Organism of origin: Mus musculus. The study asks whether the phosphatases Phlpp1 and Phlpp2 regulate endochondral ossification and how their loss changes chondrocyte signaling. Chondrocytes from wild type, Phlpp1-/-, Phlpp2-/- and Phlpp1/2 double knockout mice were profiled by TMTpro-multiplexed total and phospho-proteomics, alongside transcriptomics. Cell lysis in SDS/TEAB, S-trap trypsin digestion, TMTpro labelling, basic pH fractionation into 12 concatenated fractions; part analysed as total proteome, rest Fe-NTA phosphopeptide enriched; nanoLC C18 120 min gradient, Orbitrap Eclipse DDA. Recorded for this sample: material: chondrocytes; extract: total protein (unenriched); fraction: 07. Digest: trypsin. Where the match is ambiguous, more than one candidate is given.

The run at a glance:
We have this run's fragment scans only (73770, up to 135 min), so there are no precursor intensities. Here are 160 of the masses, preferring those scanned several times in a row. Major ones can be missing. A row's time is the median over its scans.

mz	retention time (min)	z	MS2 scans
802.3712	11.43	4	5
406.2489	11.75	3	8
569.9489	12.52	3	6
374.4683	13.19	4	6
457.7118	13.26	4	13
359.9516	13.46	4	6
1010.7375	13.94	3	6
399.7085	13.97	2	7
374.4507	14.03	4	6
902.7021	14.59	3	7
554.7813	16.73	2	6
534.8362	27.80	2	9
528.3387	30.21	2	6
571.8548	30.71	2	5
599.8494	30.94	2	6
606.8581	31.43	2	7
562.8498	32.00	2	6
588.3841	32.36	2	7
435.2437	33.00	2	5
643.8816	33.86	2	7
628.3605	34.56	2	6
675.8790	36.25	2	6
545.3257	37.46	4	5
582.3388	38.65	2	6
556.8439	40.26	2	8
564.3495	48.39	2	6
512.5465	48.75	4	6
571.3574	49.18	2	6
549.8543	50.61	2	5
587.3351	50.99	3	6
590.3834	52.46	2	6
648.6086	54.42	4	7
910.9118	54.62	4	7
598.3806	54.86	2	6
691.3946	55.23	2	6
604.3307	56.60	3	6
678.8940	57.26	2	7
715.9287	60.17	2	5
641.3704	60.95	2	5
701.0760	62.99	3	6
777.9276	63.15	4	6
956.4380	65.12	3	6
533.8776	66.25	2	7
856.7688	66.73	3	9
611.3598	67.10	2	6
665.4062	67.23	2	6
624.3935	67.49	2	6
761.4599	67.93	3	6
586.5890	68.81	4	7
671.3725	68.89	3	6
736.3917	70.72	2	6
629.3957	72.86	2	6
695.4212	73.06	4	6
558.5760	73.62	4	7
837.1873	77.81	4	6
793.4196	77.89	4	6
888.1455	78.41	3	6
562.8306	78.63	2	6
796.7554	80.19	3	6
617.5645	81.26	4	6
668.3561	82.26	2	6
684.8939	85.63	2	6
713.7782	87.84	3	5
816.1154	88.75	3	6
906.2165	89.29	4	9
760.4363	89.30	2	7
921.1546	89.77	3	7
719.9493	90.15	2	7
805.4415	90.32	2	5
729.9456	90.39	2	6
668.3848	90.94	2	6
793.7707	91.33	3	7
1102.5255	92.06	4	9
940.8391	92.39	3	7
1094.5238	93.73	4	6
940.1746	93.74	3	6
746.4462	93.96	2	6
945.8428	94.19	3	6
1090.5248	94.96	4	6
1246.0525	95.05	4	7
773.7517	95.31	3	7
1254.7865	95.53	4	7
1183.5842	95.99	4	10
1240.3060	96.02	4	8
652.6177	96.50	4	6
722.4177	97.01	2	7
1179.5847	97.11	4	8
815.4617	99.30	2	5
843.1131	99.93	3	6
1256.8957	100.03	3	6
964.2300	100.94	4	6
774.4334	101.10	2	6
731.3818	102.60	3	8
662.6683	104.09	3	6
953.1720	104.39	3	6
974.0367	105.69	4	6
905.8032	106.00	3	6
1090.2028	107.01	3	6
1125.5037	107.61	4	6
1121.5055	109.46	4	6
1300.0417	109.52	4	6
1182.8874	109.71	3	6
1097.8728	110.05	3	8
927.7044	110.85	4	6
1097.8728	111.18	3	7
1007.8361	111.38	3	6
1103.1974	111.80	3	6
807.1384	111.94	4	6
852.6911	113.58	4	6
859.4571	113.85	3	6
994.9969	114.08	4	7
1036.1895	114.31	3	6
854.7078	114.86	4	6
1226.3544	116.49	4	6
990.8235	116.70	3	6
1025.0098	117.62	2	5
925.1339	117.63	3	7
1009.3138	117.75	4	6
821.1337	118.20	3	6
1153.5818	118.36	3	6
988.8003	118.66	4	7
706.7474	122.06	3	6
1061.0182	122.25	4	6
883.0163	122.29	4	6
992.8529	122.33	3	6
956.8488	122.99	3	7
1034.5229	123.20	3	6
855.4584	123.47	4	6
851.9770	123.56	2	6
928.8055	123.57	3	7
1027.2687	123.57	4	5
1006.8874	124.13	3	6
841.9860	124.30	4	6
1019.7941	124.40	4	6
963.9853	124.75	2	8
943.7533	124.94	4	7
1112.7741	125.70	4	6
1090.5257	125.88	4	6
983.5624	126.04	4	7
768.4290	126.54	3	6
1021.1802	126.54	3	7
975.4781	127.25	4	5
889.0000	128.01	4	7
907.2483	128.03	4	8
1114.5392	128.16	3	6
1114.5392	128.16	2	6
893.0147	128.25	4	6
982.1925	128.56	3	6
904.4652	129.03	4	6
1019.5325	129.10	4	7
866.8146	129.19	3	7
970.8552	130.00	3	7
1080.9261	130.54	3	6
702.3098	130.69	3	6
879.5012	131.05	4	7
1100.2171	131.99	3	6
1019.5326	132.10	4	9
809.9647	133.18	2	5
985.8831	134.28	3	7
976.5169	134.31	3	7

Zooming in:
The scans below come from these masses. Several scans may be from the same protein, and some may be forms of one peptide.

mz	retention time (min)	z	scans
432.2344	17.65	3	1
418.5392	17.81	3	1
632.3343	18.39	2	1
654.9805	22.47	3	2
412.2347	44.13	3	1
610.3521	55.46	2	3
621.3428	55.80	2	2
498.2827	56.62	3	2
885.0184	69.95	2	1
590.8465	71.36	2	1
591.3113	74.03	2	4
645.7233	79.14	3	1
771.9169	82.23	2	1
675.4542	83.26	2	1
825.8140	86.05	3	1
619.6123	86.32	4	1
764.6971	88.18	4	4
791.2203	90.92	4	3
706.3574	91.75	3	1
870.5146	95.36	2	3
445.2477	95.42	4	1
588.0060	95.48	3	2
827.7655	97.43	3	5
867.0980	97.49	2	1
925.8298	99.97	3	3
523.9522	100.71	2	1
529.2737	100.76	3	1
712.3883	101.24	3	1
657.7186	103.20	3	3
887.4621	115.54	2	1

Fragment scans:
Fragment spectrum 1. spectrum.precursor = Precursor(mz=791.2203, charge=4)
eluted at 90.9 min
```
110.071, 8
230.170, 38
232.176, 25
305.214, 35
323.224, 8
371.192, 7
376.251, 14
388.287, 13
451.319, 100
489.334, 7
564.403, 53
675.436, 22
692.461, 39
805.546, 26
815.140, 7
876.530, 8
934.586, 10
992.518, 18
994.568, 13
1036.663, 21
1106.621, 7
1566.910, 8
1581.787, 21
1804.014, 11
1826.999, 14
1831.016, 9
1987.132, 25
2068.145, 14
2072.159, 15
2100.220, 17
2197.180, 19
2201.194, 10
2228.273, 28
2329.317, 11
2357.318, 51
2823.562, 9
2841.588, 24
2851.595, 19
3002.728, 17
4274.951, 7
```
Marked peaks:
y1 +K(tmtpro) 451.32
y2 +L 564.40
y3 +Q 692.46
y4 +I 805.55
y5 +E 934.59
b1 +(tmtpro)-A 376.25
b2 +L 489.33
b4 +K(tmtpro)D 1036.66
b9 1987.13
b10 +L 2100.22
b11 +Q 2228.27
b12 +E 2357.32
y3-NH3 675.44
a12 2329.32
ELQ internal 371.19
cleaved tag 305.21
Assignment: (tmtpro)-ALK(tmtpro)DEEK(tmtpro)MELQEIQLK(tmtpro) (confidence 0.99)
Protein: Tropomyosin alpha-3 chain (Tpm3, P21107)

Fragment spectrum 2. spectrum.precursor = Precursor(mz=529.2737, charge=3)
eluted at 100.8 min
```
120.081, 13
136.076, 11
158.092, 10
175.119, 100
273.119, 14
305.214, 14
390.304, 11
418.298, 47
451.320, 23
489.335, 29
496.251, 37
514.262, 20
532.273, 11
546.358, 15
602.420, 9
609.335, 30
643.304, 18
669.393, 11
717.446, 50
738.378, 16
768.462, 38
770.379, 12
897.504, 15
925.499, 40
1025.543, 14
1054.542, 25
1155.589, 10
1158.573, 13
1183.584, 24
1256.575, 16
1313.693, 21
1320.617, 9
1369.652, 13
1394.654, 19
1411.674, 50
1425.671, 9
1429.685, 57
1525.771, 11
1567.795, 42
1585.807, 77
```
Marked peaks:
y1 +R 175.12
y4 +ELD 532.27
b1 +(tmtpro)-I 418.30
b2 +Q 546.36
b5 +LVE(ca) 925.50
b6 +E 1054.54
b7 +E 1183.58
y1-NH3 158.09
y2-NH3 273.12
y4-H2O 514.26
y5-H2O 643.30
a1 390.30
a5 897.50
a7 1155.59
precursor 1585.81
cleaved tag 305.21
Assignment: (tmtpro)-IQLVEEELDR and a calcium ion in place of two protons (+37.947 Da), position not fixed by the fragments (confidence 0.90)
Protein: Tropomyosin alpha-3 chain (Tpm3, P21107) (or a close relative)

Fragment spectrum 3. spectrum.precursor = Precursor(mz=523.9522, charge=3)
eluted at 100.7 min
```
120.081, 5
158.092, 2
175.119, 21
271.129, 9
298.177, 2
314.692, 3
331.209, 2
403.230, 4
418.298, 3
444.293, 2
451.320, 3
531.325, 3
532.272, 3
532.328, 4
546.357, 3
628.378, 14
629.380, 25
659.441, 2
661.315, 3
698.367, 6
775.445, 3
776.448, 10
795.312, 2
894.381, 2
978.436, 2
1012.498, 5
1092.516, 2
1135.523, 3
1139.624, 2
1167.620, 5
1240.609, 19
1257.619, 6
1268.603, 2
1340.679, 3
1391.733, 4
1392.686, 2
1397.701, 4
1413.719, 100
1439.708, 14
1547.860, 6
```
Compared with scan 2, the neutral mass is about 15.96 Da lighter. The peaks in common include that scan's b1, b2, y1 and y4. Moved by the same mass: scan 2's b7 to 1167.62.
Marked peaks:
y1 +R 175.12
y3 +LD 403.23
y4 +E 532.27
y5 +E 661.32
b1 +(tmtpro)-I 418.30
b2 +Q 546.36
b3 +L 659.44
b7 1167.62
y1-NH3 158.09
y6-NH3 795.31
y7-NH3 894.38
y9-NH3 1135.52
a7 1139.62
Assignment: (tmtpro)-IQLVEEELDR with a sodium ion in place of a proton (+21.982 Da) (unlocalised) (confidence 0.90)
Protein: Tropomyosin alpha-3 chain (Tpm3, P21107) (or a close relative)

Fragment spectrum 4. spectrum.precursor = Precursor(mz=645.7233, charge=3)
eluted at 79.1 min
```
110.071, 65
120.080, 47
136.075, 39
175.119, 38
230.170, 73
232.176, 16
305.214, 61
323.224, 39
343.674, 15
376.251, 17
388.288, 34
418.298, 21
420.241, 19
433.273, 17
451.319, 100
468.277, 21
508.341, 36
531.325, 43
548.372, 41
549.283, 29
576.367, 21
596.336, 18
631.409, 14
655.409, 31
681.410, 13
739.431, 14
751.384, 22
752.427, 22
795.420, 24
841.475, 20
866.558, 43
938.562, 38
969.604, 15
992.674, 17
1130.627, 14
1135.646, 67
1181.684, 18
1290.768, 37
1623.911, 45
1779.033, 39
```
Marked peaks:
y1 +K(tmtpro) 451.32
y2 +G 508.34
y3 +F 655.41
y6 +PSV 938.56
b2 +(tmtpro)-K(tmtpro)E 866.56
b5 +MPS 1181.68
a3 969.60
imm. F 120.08
cleaved tag 305.21
Assignment: (tmtpro)-K(tmtpro)EMPSVFGK(tmtpro) (confidence 0.99)
Protein: EH domain-containing protein 3 (Ehd3, Q9QXY6)

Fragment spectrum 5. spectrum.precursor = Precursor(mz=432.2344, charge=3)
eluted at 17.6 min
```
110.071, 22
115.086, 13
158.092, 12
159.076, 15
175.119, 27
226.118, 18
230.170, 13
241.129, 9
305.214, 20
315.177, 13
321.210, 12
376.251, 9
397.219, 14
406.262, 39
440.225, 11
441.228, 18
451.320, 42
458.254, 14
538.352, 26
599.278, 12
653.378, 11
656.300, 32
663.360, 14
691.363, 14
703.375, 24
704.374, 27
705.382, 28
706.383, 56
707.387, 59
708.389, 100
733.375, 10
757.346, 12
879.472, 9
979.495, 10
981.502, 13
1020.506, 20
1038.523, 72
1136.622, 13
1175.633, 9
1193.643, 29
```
Marked peaks:
y1 +K(tmtpro) 451.32
y2 +S 538.35
y3 +D 653.38
y5 +PE 879.47
y7 +TR 1136.62
y8 +G 1193.64
b2 +TG 159.08
b7 757.35
y8-H2O 1175.63
cleaved tag 305.21
Assignment: TGTRPEDSK(tmtpro) (confidence 0.99)
Protein: Nucleoporin p58/p45 (Nup58, Q8R332)

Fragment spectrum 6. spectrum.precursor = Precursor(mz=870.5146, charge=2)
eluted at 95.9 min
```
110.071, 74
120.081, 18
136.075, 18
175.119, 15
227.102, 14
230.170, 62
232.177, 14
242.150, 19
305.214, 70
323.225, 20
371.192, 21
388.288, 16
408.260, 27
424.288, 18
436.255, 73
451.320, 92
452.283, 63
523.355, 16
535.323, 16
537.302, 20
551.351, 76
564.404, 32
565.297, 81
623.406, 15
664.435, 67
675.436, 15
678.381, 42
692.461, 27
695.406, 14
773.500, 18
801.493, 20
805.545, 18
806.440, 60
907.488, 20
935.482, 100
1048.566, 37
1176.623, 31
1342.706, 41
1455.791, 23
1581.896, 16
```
Relative to scan 1, the neutral mass is about 1421.84 Da lighter. Shared peaks include scan 1's y1, y2, y3 and y4. Moved by the same mass: scan 1's b9 to 565.30 (b2 here), b10 to 678.38 (b3 here), b11 to 806.44 (b4 here), b12 to 935.48 (b5 here).
Marked peaks:
y1 +K(tmtpro) 451.32
y2 +L 564.40
y3 +Q 692.46
y4 +I 805.55
b1 +(tmtpro)-M 436.26
b2 +E 565.30
b3 +L 678.38
b4 +Q 806.44
b5 +E 935.48
b6 +I 1048.57
b7 +Q 1176.62
y3-NH3 675.44
a1 408.26
a2 537.30
a5 907.49
LQ internal 242.15
ELQ internal 371.19
cleaved tag 305.21
Assignment: (tmtpro)-MELQEIQLK(tmtpro) (confidence 0.55); or (tmtpro)-MEIQEIQLK(tmtpro) (confidence 0.40)
Protein: Tropomyosin alpha-3 chain (Tpm3, P21107) (or a close relative)

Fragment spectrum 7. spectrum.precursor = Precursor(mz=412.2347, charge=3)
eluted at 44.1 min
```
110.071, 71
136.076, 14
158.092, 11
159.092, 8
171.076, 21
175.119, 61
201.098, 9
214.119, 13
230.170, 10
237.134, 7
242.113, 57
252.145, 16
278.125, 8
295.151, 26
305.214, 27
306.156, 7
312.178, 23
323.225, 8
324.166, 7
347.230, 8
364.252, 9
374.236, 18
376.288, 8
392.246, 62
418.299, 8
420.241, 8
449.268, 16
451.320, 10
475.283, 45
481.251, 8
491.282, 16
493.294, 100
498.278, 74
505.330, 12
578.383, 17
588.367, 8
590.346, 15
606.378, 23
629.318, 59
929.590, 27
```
Marked peaks:
y1 +R 175.12
y2 +H 312.18
y4 +SV 498.28
y5 +M 629.32
b1 +(tmtpro)-S 392.25
b2 +T 493.29
b3 +I 606.38
y1-NH3 158.09
y2-NH3 295.15
y4-NH3 481.25
y5-H2O²⁺ 306.16
b2-H2O 475.28
b3-H2O 588.37
a1 364.25
a3 578.38
VH internal 237.13
SVH internal 324.17
imm. H 110.07
cleaved tag 305.21
Assignment: (tmtpro)-STIMSVHR (confidence 0.99)
Protein: ATP synthase peripheral stalk subunit OSCP, mitochondrial (Atp5po, Q9DB20)

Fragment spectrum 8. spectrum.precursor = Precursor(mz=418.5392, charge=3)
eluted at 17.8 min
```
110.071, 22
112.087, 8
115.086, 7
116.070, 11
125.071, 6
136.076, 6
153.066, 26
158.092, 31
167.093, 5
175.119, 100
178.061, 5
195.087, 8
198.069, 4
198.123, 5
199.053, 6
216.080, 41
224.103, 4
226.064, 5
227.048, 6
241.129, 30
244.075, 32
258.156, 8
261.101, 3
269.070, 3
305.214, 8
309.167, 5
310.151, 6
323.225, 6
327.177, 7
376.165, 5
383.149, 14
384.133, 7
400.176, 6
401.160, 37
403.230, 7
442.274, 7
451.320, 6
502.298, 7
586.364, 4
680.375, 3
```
Marked peaks: no ion series assigned
Assignment: unknown

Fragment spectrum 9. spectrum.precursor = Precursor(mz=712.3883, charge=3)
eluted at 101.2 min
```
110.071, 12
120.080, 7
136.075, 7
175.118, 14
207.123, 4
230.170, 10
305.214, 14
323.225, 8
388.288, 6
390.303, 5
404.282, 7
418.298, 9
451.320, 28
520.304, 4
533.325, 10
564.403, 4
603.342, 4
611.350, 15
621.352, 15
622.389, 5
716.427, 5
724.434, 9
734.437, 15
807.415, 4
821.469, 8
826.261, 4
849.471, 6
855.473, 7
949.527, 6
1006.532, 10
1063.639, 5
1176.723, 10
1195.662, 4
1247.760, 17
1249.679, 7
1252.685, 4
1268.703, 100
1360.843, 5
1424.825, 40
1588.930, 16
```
Marked peaks:
y1 +K(tmtpro) 451.32
y2 +C(cam) 611.35
y3 +L 724.43
y4 +M 855.47
b2 +(tmtpro)-SQ 520.30
b3 +T 621.35
b4 +L 734.44
b5 +S 821.47
b6 +Q 949.53
b3-H2O 603.34
b4-H2O 716.43
cleaved tag 305.21
Assignment: (tmtpro)-SQTLSQMTVMLC(cam)K(tmtpro) (confidence 0.99)
Protein: Protein FAM114A2 (Fam114a2, Q8VE88)

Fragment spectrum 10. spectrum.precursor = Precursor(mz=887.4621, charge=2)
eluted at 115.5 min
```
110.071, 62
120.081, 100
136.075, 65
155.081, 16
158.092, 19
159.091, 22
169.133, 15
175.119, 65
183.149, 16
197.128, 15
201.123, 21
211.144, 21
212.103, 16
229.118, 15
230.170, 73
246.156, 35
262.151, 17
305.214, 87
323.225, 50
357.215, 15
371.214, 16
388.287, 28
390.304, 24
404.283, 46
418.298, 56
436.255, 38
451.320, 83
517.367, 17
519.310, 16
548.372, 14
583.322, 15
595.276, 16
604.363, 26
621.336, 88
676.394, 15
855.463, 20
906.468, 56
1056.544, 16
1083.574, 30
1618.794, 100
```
Marked peaks:
y1 +R 175.12
y2 +A 246.16
y5 +VFE 621.34
y8 +AVD 906.47
b1 +(tmtpro)-M 436.26
b2 +F 583.32
y1-NH3 158.09
imm. F 120.08
cleaved tag 305.21
Assignment: (tmtpro)-MFLGDAVDVFEAR (confidence 0.85)
Protein: Nucleoporin p58/p45 (Nup58, Q8R332)

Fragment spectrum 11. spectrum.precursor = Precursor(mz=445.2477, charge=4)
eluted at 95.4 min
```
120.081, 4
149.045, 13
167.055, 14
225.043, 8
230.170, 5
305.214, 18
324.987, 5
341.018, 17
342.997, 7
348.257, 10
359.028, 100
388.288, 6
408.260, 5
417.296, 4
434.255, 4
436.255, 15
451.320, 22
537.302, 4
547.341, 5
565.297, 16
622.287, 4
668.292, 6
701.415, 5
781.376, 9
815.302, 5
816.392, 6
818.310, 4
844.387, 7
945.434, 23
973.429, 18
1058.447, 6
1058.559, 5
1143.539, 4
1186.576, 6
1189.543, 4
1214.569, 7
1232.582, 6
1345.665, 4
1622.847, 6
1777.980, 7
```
Marked peaks:
y1 +K(tmtpro) 451.32
b1 +(tmtpro)-M 436.26
b2 +E 565.30
b5 +LQE(ca) 973.43
b7 +IQ 1214.57
a1 408.26
a2 537.30
a5 945.43
a7 1186.58
cleaved tag 305.21
Assignment: (tmtpro)-MELQEIQLK(tmtpro) + a calcium ion in place of two protons (+37.947 Da) (site open) (confidence 0.45); or (tmtpro)-MEIQEIQLK(tmtpro) with a calcium ion in place of two protons (+37.947 Da) (unlocalised) (confidence 0.45)
Protein: Tropomyosin alpha-3 chain (Tpm3, P21107) (or a close relative)

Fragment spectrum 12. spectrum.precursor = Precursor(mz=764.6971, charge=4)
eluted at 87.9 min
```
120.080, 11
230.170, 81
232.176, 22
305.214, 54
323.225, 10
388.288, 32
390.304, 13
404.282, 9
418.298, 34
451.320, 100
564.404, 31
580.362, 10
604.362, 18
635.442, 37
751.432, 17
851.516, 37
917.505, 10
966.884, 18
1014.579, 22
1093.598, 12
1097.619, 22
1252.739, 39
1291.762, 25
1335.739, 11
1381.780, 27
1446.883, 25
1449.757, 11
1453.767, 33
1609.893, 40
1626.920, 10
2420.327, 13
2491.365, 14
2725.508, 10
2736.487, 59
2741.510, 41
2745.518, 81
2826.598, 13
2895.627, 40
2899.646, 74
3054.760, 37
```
Marked peaks:
y1 +K(tmtpro) 451.32
y2 +L 564.40
y3 +A 635.44
y5 +SE 851.52
y6 +Y 1014.58
y7 +K(tmtpro) 1446.88
b1 +(tmtpro)-L 418.30
b6 1252.74
b7 +E 1381.78
b9 +LD 1609.89
a1 390.30
cleaved tag 305.21
Assignment: (tmtpro)-LK(tmtpro)GTEDELDK(tmtpro)YSEALK(tmtpro) (confidence 0.99)
Protein: Tropomyosin alpha-3 chain (Tpm3, P21107) (or a close relative)

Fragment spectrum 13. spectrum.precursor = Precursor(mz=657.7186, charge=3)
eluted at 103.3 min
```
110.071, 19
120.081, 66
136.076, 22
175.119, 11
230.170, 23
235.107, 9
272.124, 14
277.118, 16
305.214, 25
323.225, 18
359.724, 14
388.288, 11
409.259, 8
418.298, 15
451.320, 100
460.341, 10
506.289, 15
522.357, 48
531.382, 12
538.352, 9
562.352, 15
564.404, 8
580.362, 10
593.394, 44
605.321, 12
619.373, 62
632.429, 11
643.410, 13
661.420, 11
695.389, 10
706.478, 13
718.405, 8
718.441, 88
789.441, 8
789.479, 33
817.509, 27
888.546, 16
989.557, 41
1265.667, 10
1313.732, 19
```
Marked peaks:
y1 +K(tmtpro) 451.32
y2 +A 522.36
y3 +A 593.39
y4 +I 706.48
b3 +(tmtpro)-GGS 506.29
b4 +L 619.37
b5 +V 718.44
b6 +V 817.51
b8 +GD 989.56
b10 +FE 1265.67
y5-H2O²⁺ 409.26
VGD internal 272.12
FE internal 277.12
imm. F 120.08
cleaved tag 305.21
Assignment: (tmtpro)-GGSLVVGDFEIAAK(tmtpro) (confidence 0.99)
Protein: Ectonucleoside triphosphate diphosphohydrolase 6 (Entpd6, Q3U0P5)

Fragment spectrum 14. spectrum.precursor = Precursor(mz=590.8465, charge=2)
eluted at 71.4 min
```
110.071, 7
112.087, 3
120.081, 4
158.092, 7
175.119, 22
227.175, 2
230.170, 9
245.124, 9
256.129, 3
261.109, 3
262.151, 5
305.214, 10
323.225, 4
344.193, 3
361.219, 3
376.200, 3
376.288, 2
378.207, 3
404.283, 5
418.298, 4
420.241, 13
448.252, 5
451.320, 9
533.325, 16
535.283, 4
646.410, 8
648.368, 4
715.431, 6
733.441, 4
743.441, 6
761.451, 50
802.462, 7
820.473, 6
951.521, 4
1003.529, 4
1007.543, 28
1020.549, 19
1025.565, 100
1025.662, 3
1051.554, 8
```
Marked peaks:
y1 +R 175.12
y2 +S 262.15
y3 +V 361.22
y4 +S 448.25
y5 +S 535.28
y6 +L 648.37
y7 +L 761.45
b1 +(tmtpro)-D 420.24
b2 +L 533.33
b3 +L 646.41
b4 +S 733.44
b5 +S 820.47
y1-NH3 158.09
y2-NH3 245.12
y3-NH3 344.19
y7-H2O 743.44
b4-H2O 715.43
b5-H2O 802.46
LL internal 227.18
imm. R-NH3 112.09
cleaved tag 305.21
Assignment: (tmtpro)-DLLSSVSR (confidence 0.99)
Protein: Annexin A7 (Anxa7, Q07076)

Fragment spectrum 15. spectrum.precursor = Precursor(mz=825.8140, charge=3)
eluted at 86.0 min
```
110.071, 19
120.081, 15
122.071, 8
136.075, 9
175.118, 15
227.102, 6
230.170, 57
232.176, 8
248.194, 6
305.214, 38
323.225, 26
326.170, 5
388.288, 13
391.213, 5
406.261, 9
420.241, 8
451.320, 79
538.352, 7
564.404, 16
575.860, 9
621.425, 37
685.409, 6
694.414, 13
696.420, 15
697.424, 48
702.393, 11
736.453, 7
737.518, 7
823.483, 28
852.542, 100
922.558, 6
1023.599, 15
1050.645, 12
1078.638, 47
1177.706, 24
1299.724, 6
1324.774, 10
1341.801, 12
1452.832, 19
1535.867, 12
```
Marked peaks:
y1 +K(tmtpro) 451.32
y2 +L 564.40
y3 +G 621.43
y4 +D 736.45
y5 +S 823.48
y6 +V 922.56
y7 +T 1023.60
b1 +(tmtpro)-K(tmtpro) 737.52
b2 +D 852.54
b4 +PE 1078.64
b5 +V 1177.71
b6 +F 1324.77
b7 +Q 1452.83
b8-H2O 1535.87
a4 1050.65
PE internal 227.10
PEV internal 326.17
imm. F 120.08
cleaved tag 305.21
Assignment: (tmtpro)-K(tmtpro)DPEVFQTVSDGLK(tmtpro) (confidence 0.99)
Protein: EH domain-containing protein 3 (Ehd3, Q9QXY6)

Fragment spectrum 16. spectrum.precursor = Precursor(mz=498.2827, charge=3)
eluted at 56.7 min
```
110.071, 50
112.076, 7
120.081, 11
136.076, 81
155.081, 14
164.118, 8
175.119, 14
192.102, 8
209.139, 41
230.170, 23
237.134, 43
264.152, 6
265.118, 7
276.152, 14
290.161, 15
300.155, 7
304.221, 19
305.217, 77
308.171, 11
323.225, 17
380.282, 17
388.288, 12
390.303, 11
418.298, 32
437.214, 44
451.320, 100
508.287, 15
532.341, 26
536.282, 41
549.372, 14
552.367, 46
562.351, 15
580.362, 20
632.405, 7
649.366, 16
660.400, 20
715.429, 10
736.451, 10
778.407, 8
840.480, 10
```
Marked peaks:
y1 +K(tmtpro) 451.32
y2 +T 552.37
y3 +Y 715.43
b2 +HV 237.13
b3 +A 308.17
b4 +E 437.21
b5 +V 536.28
b6 +L 649.37
b7 +E 778.41
b3-H2O 290.16
a2 209.14
a5 508.29
YT internal 265.12
VAE internal 300.16
imm. H 110.07
imm. Y 136.08
cleaved tag 305.22
Assignment: HVAEVLEYTK(tmtpro) (confidence 0.99)
Protein: Eukaryotic translation initiation factor 2 subunit 1 (Eif2s1, Q6ZWX6)

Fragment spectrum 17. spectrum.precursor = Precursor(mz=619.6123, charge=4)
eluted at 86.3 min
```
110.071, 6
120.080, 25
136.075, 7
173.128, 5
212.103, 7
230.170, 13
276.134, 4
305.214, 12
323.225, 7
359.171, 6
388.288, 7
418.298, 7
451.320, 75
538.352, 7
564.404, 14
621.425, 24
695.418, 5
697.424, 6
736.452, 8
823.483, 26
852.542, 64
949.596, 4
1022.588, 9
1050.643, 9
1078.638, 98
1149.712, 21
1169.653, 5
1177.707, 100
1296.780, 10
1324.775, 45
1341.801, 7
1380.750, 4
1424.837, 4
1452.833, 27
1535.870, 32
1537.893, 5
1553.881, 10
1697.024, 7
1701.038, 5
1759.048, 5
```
The same neutral mass as scan 15, at another charge and at about the same time. The peaks in common include that scan's b5, b6, b7, y1, y2, y3, y4 and y5.
Marked peaks:
y1 +K(tmtpro) 451.32
y2 +L 564.40
y3 +G 621.43
y4 +D 736.45
y5 +S 823.48
b2 +(tmtpro)-K(tmtpro)D 852.54
b3 +P 949.60
b4 +E 1078.64
b5 +V 1177.71
b6 +F 1324.78
b7 +Q 1452.83
b8 +T 1553.88
b8-H2O 1535.87
a4 1050.64
a5 1149.71
a6 1296.78
a7 1424.84
FQ internal 276.13
imm. F 120.08
cleaved tag 305.21
Assignment: (tmtpro)-K(tmtpro)DPEVFQTVSDGLK(tmtpro) (confidence 0.99)
Protein: EH domain-containing protein 3 (Ehd3, Q9QXY6)

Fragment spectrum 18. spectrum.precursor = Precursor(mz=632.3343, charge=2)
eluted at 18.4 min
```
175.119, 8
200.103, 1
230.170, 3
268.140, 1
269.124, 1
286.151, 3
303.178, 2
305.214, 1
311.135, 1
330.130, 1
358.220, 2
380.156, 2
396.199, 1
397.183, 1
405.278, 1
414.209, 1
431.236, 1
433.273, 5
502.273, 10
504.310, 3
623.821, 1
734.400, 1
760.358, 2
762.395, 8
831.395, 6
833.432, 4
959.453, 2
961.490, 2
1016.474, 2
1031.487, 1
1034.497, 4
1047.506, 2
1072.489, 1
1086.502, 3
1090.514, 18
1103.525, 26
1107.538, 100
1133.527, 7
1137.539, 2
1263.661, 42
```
Marked peaks:
y1 +R 175.12
y2 +Q 303.18
y3 +Q 431.24
y4 +A 502.27
y6 +EE 760.36
y7 +A 831.40
b1 +(tmtpro)-Q 433.27
b2 +A 504.31
b4 +EE 762.40
b5 +A 833.43
b6 +Q 961.49
y2-NH3 286.15
y3-NH3 414.21
a1 405.28
a4 734.40
precursor-NH3²⁺ 623.82
precursor 1263.66
cleaved tag 305.21
Assignment: (tmtpro)-QAEEAQQR (confidence 0.99)
Protein: Laminin subunit beta-2 (Lamb2, Q61292)

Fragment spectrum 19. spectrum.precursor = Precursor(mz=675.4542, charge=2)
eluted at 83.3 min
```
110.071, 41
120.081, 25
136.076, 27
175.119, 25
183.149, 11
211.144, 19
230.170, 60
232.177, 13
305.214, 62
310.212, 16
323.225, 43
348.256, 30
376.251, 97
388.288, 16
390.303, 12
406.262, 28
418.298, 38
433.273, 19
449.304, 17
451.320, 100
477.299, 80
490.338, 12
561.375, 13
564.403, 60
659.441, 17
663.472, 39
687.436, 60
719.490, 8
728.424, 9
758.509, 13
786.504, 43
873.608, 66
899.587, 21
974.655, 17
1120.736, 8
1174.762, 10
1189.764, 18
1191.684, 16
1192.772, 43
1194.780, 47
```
Marked peaks:
y1 +K(tmtpro) 451.32
y2 +L 564.40
y3 +V 663.47
y5 +PL 873.61
y6 +T 974.66
b1 +(tmtpro)-A 376.25
b2 +T 477.30
b4 +PL 687.44
b5 +V 786.50
b6 +L 899.59
a1 348.26
a2 449.30
a4 659.44
a5 758.51
PL-CO internal 183.15
PL internal 211.14
PLV internal 310.21
cleaved tag 305.21
Assignment: (tmtpro)-ATPLVLK(tmtpro) (confidence 0.95)
Protein: Ectonucleoside triphosphate diphosphohydrolase 6 (Entpd6, Q3U0P5)

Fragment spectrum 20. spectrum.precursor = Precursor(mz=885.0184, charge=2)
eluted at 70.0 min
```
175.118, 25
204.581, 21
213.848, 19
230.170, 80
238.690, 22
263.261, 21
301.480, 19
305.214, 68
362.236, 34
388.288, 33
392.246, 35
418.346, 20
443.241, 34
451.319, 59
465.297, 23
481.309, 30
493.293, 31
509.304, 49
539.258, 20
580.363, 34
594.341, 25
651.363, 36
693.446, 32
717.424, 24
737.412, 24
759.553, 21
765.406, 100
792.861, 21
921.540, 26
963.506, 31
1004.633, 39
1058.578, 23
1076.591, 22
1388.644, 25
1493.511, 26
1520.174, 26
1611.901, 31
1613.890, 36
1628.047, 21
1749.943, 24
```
Marked peaks:
y1 +K(tmtpro) 451.32
y2 +E 580.36
y3 +L 693.45
y6 +PTL 1004.63
b1 +(tmtpro)-S 392.25
b2 +T 493.29
b3 +T 594.34
b4 +G 651.36
b5 +N 765.41
b7 +PT 963.51
b8 +L 1076.59
b8-H2O 1058.58
a2 465.30
a5 737.41
cleaved tag 305.21
Assignment: (tmtpro)-STTGNPTLLEK(tmtpro) (confidence 0.99)
Protein: Nucleolar protein 8 (Nol8, Q3UHX0)

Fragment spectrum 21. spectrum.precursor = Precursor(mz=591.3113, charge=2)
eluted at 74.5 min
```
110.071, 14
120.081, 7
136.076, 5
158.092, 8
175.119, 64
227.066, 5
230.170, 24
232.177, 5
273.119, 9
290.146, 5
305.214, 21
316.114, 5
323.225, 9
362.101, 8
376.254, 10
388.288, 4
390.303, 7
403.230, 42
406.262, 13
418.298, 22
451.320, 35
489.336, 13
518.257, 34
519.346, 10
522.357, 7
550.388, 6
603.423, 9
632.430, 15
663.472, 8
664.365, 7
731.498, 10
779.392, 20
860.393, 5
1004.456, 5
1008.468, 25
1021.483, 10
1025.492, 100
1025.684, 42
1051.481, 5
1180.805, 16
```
Marked peaks:
y1 +R 175.12
y2 +D 290.15
y3 +L 403.23
y4 +D 518.26
b1 +(tmtpro)-L 418.30
b3 +MD 664.37
b4 +D 779.39
y1-NH3 158.09
y2-NH3 273.12
a1 390.30
MDD internal 362.10
cleaved tag 305.21
Assignment: (tmtpro)-LMDDLDR (confidence 0.99)
Protein: Protein S100-A6 (S100a6, P14069)

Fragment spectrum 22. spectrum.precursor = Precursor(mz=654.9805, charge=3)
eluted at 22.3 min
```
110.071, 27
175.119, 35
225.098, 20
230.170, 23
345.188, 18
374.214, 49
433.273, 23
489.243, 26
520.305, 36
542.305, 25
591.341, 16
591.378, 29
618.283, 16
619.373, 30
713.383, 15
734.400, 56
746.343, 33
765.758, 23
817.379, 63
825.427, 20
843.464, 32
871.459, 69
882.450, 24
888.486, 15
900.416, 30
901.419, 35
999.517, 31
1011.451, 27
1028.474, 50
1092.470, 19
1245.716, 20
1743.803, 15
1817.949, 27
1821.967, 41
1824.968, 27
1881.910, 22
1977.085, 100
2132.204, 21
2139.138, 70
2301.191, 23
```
Marked peaks:
y1 +R 175.12
y3 +AQ 374.21
y4 +D 489.24
y5 +E 618.28
y6 +Q 746.34
y7 +A 817.38
y9 +QM(ox) 1092.47
b1 +(tmtpro)-Q 433.27
b2 +S 520.31
b3 +V 619.37
b4 +N(deam) 734.40
b5 +H 871.46
b6 +Q 999.52
y8-CH4SO 900.42
y9-CH4SO 1028.47
a3 591.38
a5 843.46
imm. H 110.07
Assignment: (tmtpro)-QSVN(deam)HQM(ox)AQEDAQR (confidence 0.99)
Protein: Annexin A7 (Anxa7, Q07076)

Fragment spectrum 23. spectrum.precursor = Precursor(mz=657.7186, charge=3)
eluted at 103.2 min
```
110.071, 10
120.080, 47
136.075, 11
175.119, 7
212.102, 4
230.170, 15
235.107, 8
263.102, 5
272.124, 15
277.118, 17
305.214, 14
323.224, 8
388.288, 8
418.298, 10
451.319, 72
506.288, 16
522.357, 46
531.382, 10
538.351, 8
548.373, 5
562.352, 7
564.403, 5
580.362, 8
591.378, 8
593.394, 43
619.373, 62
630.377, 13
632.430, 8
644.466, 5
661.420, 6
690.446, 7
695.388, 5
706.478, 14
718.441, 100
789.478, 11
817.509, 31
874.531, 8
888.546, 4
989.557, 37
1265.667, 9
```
Same precursor as scan 13 and at about the same time. The peaks in common include that scan's b5, b6, b8, b10, y1, y2, y3 and y4.
Marked peaks:
y1 +K(tmtpro) 451.32
y2 +A 522.36
y3 +A 593.39
y4 +I 706.48
b3 +(tmtpro)-GGS 506.29
b4 +L 619.37
b5 +V 718.44
b6 +V 817.51
b7 +G 874.53
b8 +D 989.56
b10 +FE 1265.67
a4 591.38
a5 690.45
DF-CO internal 235.11
DF internal 263.10
VGD internal 272.12
FE internal 277.12
imm. F 120.08
cleaved tag 305.21
Assignment: (tmtpro)-GGSLVVGDFEIAAK(tmtpro) (confidence 0.99)
Protein: Ectonucleoside triphosphate diphosphohydrolase 6 (Entpd6, Q3U0P5)

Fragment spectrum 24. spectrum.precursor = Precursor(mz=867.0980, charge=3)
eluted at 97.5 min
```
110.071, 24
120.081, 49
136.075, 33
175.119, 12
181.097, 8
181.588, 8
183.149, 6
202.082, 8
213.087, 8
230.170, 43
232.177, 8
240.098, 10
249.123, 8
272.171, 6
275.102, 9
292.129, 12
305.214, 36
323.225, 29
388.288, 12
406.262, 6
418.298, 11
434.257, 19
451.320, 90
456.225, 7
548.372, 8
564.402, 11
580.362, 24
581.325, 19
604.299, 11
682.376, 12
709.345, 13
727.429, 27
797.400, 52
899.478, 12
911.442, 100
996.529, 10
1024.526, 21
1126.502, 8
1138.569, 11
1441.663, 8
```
Marked peaks:
y1 +K(tmtpro) 451.32
y2 +E 580.36
y3 +F 727.43
y5 +GD 899.48
b1 +(tmtpro)-E 434.26
b2 +F 581.33
b3 +T 682.38
b4 +D 797.40
b5 +N 911.44
b6 +I 1024.53
b7 +N 1138.57
a1 406.26
a6 996.53
NS internal 202.08
FT internal 249.12
imm. F 120.08
cleaved tag 305.21
Assignment: (tmtpro)-EFTDNINSAFEQGDFEK(tmtpro) (confidence 0.99)
Protein: Iron-sulfur cluster co-chaperone protein HscB (Hscb, Q8K3A0)

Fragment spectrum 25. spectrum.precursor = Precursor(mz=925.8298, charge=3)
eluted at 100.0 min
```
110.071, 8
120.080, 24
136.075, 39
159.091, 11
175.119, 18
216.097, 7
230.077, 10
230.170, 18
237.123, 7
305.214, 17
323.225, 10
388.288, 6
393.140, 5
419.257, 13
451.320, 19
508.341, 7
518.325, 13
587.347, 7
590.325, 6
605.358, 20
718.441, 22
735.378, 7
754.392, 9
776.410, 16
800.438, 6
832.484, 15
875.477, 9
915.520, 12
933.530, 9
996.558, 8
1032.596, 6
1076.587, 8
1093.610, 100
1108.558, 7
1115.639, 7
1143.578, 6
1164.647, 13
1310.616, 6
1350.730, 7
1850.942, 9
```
Marked peaks:
y1 +R 175.12
y7 800.44
y9 +PV 996.56
y10 +P 1093.61
y11 +A 1164.65
y12 +W 1350.73
b1 +(tmtpro)-N 419.26
b2 +V 518.33
b3 +S 605.36
b4 +I 718.44
b5 +N 832.48
b6 +T 933.53
b7 +V 1032.60
y10-NH3 1076.59
b3-H2O 587.35
b6-H2O 915.52
b8-H2O 1115.64
NT internal 216.10
imm. Y 136.08
imm. W 159.09
cleaved tag 305.21
Assignment: (tmtpro)-NVSINTVTYEWAPPVQNQALAR (confidence 0.99)
Protein: Testin (Tes, P47226)

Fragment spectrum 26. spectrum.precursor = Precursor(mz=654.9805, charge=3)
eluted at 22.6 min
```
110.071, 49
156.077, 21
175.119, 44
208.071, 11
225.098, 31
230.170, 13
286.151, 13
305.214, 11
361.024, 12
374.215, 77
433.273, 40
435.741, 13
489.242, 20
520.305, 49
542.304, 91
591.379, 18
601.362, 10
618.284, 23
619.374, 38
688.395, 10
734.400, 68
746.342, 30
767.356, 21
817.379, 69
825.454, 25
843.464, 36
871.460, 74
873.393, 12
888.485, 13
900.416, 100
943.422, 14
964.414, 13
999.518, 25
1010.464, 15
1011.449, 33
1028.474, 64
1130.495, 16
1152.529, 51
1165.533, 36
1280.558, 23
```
Same precursor as scan 22 and at about the same time. The peaks in common include scan 22's b5, b6, y1, y3, y4, y5, y6 and y7.
Marked peaks:
y1 +R 175.12
y3 +AQ 374.22
y4 +D 489.24
y5 +E 618.28
y6 +Q 746.34
y7 +A 817.38
y8 +M(ox) 964.41
b1 +(tmtpro)-Q 433.27
b2 +S 520.31
b3 +V 619.37
b4 +N(deam) 734.40
b5 +H 871.46
b6 +Q 999.52
y2-NH3 286.15
y8-CH4SO 900.42
y9-CH4SO 1028.47
y10-CH4SO 1165.53
y11-CH4SO 1280.56
b3-H2O 601.36
a3 591.38
a5 843.46
imm. H 110.07
cleaved tag 305.21
Assignment: (tmtpro)-QSVN(deam)HQM(ox)AQEDAQR (confidence 0.99)
Protein: Annexin A7 (Anxa7, Q07076)

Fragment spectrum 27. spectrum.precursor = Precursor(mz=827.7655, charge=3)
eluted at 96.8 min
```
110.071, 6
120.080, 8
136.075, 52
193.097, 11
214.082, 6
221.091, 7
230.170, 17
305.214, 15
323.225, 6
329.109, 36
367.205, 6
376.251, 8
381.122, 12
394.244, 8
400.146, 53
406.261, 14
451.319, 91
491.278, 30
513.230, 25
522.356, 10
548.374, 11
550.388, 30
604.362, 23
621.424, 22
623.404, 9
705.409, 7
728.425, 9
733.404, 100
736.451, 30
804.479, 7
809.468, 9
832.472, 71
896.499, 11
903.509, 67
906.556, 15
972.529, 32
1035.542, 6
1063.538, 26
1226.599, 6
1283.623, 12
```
Marked peaks:
y1 +K(tmtpro) 451.32
y2 +V 550.39
y3 +A 621.42
y4 +D 736.45
y6 +GI 906.56
b1 +(tmtpro)-A 376.25
b2 +D 491.28
b3 +I 604.36
b4 +E 733.40
b5 +V 832.47
b6 +A 903.51
b7 +C(cam) 1063.54
b8 +Y 1226.60
b9 +G 1283.62
a4 705.41
a5 804.48
a7 1035.54
YG-CO internal 193.10
YG internal 221.09
C(cam)YG internal 381.12
imm. Y 136.08
cleaved tag 305.21
Assignment: (tmtpro)-ADIEVAC(cam)YGYEGIDAVK(tmtpro) (confidence 0.99)
Protein: Eukaryotic translation initiation factor 2 subunit 1 (Eif2s1, Q6ZWX6)

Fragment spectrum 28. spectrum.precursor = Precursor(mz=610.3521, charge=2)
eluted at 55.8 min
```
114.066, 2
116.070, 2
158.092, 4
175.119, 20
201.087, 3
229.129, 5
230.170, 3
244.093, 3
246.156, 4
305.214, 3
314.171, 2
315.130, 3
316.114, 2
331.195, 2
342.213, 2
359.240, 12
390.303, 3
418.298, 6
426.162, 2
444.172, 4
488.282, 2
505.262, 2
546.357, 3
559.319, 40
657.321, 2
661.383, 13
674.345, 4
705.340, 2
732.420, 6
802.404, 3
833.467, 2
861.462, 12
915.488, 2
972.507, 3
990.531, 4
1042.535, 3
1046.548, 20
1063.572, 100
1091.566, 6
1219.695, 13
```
Marked peaks:
y1 +R 175.12
y2 +A 246.16
y3 +I 359.24
y4 +E 488.28
y5 +A 559.32
y6 +D 674.35
y7 +Q 802.40
b1 +(tmtpro)-L 418.30
b2 +Q 546.36
b3 +D 661.38
b4 +A 732.42
b5 +E 861.46
y1-NH3 158.09
y2-NH3 229.13
y3-NH3 342.21
y6-NH3 657.32
a1 390.30
a5 833.47
precursor 1219.70
AE internal 201.09
QD internal 244.09
AEI internal 314.17
QDA internal 315.13
DAE internal 316.11
QDAE internal 444.17
cleaved tag 305.21
Assignment: (tmtpro)-LQDAEIAR (confidence 0.99)
Protein: Protein S100-A6 (S100a6, P14069)

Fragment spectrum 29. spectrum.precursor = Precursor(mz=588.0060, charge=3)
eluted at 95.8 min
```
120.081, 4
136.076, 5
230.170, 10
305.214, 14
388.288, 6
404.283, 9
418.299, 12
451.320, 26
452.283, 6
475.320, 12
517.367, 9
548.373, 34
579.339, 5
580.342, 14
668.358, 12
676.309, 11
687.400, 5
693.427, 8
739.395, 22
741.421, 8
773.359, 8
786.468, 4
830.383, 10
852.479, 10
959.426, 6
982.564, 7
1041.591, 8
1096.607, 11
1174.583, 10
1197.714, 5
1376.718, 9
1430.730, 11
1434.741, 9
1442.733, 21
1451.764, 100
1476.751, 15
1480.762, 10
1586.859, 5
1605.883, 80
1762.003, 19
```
Marked peaks:
y1 +K(tmtpro) 451.32
y7 1197.71
precursor 1762.00
cleaved tag 305.21
Assignment: (tmtpro)-MELQEIQLK(tmtpro) with a sodium ion in place of a proton (+21.982 Da) (unlocalised) (confidence 0.15); or (tmtpro)-MEIQEIQLK(tmtpro) with a sodium ion in place of a proton (+21.982 Da); the site is not settled (confidence 0.15)
Protein: Tropomyosin alpha-3 chain (Tpm3, P21107) (or a close relative), if the peptide is right

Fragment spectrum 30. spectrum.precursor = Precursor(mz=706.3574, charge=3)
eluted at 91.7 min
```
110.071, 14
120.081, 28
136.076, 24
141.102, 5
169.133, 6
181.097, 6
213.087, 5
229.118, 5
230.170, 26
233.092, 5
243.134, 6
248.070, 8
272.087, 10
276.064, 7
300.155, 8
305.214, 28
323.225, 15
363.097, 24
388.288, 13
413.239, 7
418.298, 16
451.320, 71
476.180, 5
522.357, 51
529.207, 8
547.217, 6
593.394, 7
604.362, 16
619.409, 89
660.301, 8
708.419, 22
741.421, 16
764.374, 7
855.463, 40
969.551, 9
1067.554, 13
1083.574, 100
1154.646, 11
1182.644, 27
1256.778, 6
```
Marked peaks:
y1 +K(tmtpro) 451.32
y2 +A 522.36
y3 +P 619.41
b2 +SC(cam) 248.07
b3 +D 363.10
b4 +L 476.18
b5 +A 547.22
b6 +L 660.30
b5-H2O 529.21
DLA internal 300.16
DLAL internal 413.24
imm. Y 136.08
cleaved tag 305.21
Assignment: SC(cam)DLALLETYC(cam)ATPAK(tmtpro) (confidence 0.99)
Protein: Insulin-like growth factor 2 (Igf2, P09535)

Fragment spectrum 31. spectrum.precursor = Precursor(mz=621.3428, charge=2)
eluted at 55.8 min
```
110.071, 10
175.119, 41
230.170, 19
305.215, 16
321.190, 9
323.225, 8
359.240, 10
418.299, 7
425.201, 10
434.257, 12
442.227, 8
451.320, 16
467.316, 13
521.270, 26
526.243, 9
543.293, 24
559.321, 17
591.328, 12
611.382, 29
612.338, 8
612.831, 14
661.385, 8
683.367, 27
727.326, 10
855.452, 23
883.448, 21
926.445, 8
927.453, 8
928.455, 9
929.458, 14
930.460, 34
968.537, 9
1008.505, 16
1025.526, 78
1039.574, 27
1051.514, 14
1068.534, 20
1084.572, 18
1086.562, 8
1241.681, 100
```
Against scan 28, this peptide measures about 21.98 Da heavier. Recurring here: that scan's b1, y1, y3 and y5. Moved by the same mass: scan 28's b3 to 683.37, b5 to 883.45.
Marked peaks:
y1 +R 175.12
y3 +IA 359.24
y5 +AE 559.32
b1 +(tmtpro)-L 418.30
b3 +QD(na) 683.37
b5 +AE 883.45
a5 855.45
precursor-H2O²⁺ 612.34
precursor-NH3²⁺ 612.83
precursor 1241.68
cleaved tag 305.22
Assignment: (tmtpro)-LQDAEIAR with a sodium ion in place of a proton (+21.982 Da) (unlocalised) (confidence 0.90)
Protein: Protein S100-A6 (S100a6, P14069)

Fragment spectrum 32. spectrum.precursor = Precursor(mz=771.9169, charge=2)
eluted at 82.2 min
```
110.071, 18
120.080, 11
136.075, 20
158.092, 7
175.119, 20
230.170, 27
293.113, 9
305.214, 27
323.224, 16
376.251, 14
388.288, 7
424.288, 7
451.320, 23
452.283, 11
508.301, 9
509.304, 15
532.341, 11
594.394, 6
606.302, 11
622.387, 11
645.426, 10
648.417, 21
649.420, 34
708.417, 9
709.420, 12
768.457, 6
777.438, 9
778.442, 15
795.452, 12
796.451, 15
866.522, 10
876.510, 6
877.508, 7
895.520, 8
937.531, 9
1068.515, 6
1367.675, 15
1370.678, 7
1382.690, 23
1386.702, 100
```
Marked peaks:
y1 +R 175.12
y5 606.30
y9 1068.52
b1 +(tmtpro)-A 376.25
b3 +VG 532.34
b4 +L 645.43
b6 +YE 937.53
y1-NH3 158.09
imm. Y 136.08
cleaved tag 305.21
Assignment: (tmtpro)-AVGLYELC(cam)ASR (confidence 0.99)
Protein: Ectonucleoside triphosphate diphosphohydrolase 6 (Entpd6, Q3U0P5)

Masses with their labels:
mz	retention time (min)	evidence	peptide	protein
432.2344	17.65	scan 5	TGTRPEDSK(tmtpro)	Nup58
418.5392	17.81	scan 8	unassigned	-
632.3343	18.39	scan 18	(tmtpro)-QAEEAQQR	Lamb2
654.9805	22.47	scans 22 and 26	(tmtpro)-QSVN(deam)HQM(ox)AQEDAQR	Anxa7
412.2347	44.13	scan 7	(tmtpro)-STIMSVHR	Atp5po
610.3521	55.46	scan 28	(tmtpro)-LQDAEIAR	S100a6
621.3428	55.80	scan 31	(tmtpro)-LQDAEIAR and a sodium ion in place of a proton (+21.982 Da), position not fixed by the fragments	S100a6
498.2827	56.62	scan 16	HVAEVLEYTK(tmtpro)	Eif2s1
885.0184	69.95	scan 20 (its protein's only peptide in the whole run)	(tmtpro)-STTGNPTLLEK(tmtpro)	Nol8 (rests on one peptide)
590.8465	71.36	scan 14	(tmtpro)-DLLSSVSR	Anxa7
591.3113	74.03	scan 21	(tmtpro)-LMDDLDR	S100a6
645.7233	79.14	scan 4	(tmtpro)-K(tmtpro)EMPSVFGK(tmtpro)	Ehd3
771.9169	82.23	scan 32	(tmtpro)-AVGLYELC(cam)ASR	Entpd6
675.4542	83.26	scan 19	(tmtpro)-ATPLVLK(tmtpro)	Entpd6
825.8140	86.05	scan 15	(tmtpro)-K(tmtpro)DPEVFQTVSDGLK(tmtpro)	Ehd3
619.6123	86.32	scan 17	(tmtpro)-K(tmtpro)DPEVFQTVSDGLK(tmtpro)	Ehd3
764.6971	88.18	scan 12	(tmtpro)-LK(tmtpro)GTEDELDK(tmtpro)YSEALK(tmtpro)	Tpm3 (or a close relative)
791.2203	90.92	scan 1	(tmtpro)-ALK(tmtpro)DEEK(tmtpro)MELQEIQLK(tmtpro)	Tpm3
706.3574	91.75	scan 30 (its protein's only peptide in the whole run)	SC(cam)DLALLETYC(cam)ATPAK(tmtpro)	Igf2 (rests on one peptide)
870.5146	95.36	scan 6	(tmtpro)-MELQEIQLK(tmtpro) (I or L uncertain)	Tpm3 (or a close relative)
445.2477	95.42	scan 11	(tmtpro)-MELQEIQLK(tmtpro) with a calcium ion in place of two protons (+37.947 Da) (unlocalised) (I or L uncertain)	Tpm3 (or a close relative)
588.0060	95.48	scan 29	(tmtpro)-MELQEIQLK(tmtpro) with a sodium ion in place of a proton (+21.982 Da) (unlocalised) (only a guess)	Tpm3 (or a close relative), if the peptide is right
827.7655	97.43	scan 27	(tmtpro)-ADIEVAC(cam)YGYEGIDAVK(tmtpro)	Eif2s1
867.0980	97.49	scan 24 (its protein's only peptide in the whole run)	(tmtpro)-EFTDNINSAFEQGDFEK(tmtpro)	Hscb (rests on one peptide)
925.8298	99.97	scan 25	(tmtpro)-NVSINTVTYEWAPPVQNQALAR	Tes
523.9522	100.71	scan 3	(tmtpro)-IQLVEEELDR plus a sodium ion in place of a proton (+21.982 Da), site not determined	Tpm3 (or a close relative)
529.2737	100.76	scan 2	(tmtpro)-IQLVEEELDR, carrying a calcium ion in place of two protons (+37.947 Da) at an undetermined site	Tpm3 (or a close relative)
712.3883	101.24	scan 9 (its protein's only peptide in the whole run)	(tmtpro)-SQTLSQMTVMLC(cam)K(tmtpro)	Fam114a2 (rests on one peptide)
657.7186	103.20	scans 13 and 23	(tmtpro)-GGSLVVGDFEIAAK(tmtpro)	Entpd6
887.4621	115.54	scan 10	(tmtpro)-MFLGDAVDVFEAR	Nup58

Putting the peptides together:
- Scans 1, 2, 3, 6, 11 and 12: 4 peptides of Tropomyosin alpha-3 chain (Tpm3, P21107). These scans cover residues 51-66, 93-102 and 135-150 of its 285 residues. 3 of the peptides could also come from a close relative. Scan 29 may belong here too.
- Scans 4, 15 and 17: 2 peptides of EH domain-containing protein 3 (Ehd3, Q9QXY6). These scans cover residues 13-26 and 316-324 of its 535 residues.
- Scans 5 and 10: 2 peptides of Nucleoporin p58/p45 (Nup58, Q8R332). These scans cover residues 220-228 and 411-423 of its 587 residues.
- Scans 13, 19, 23 and 32: 3 peptides of Ectonucleoside triphosphate diphosphohydrolase 6 (Entpd6, Q3U0P5). These scans cover residues 146-152, 320-330 and 371-384 of its 455 residues.
- Scans 14, 22 and 26: 2 peptides of Annexin A7 (Anxa7, Q07076). These scans cover residues 310-323 and 365-372 of its 463 residues.
- Scans 16 and 27: 2 peptides of Eukaryotic translation initiation factor 2 subunit 1 (Eif2s1, Q6ZWX6). These scans cover residues 114-123 and 193-209 of its 315 residues.
- Scans 21, 28 and 31: 2 peptides of Protein S100-A6 (S100a6, P14069). These scans cover residues 48-62 of its 89 residues.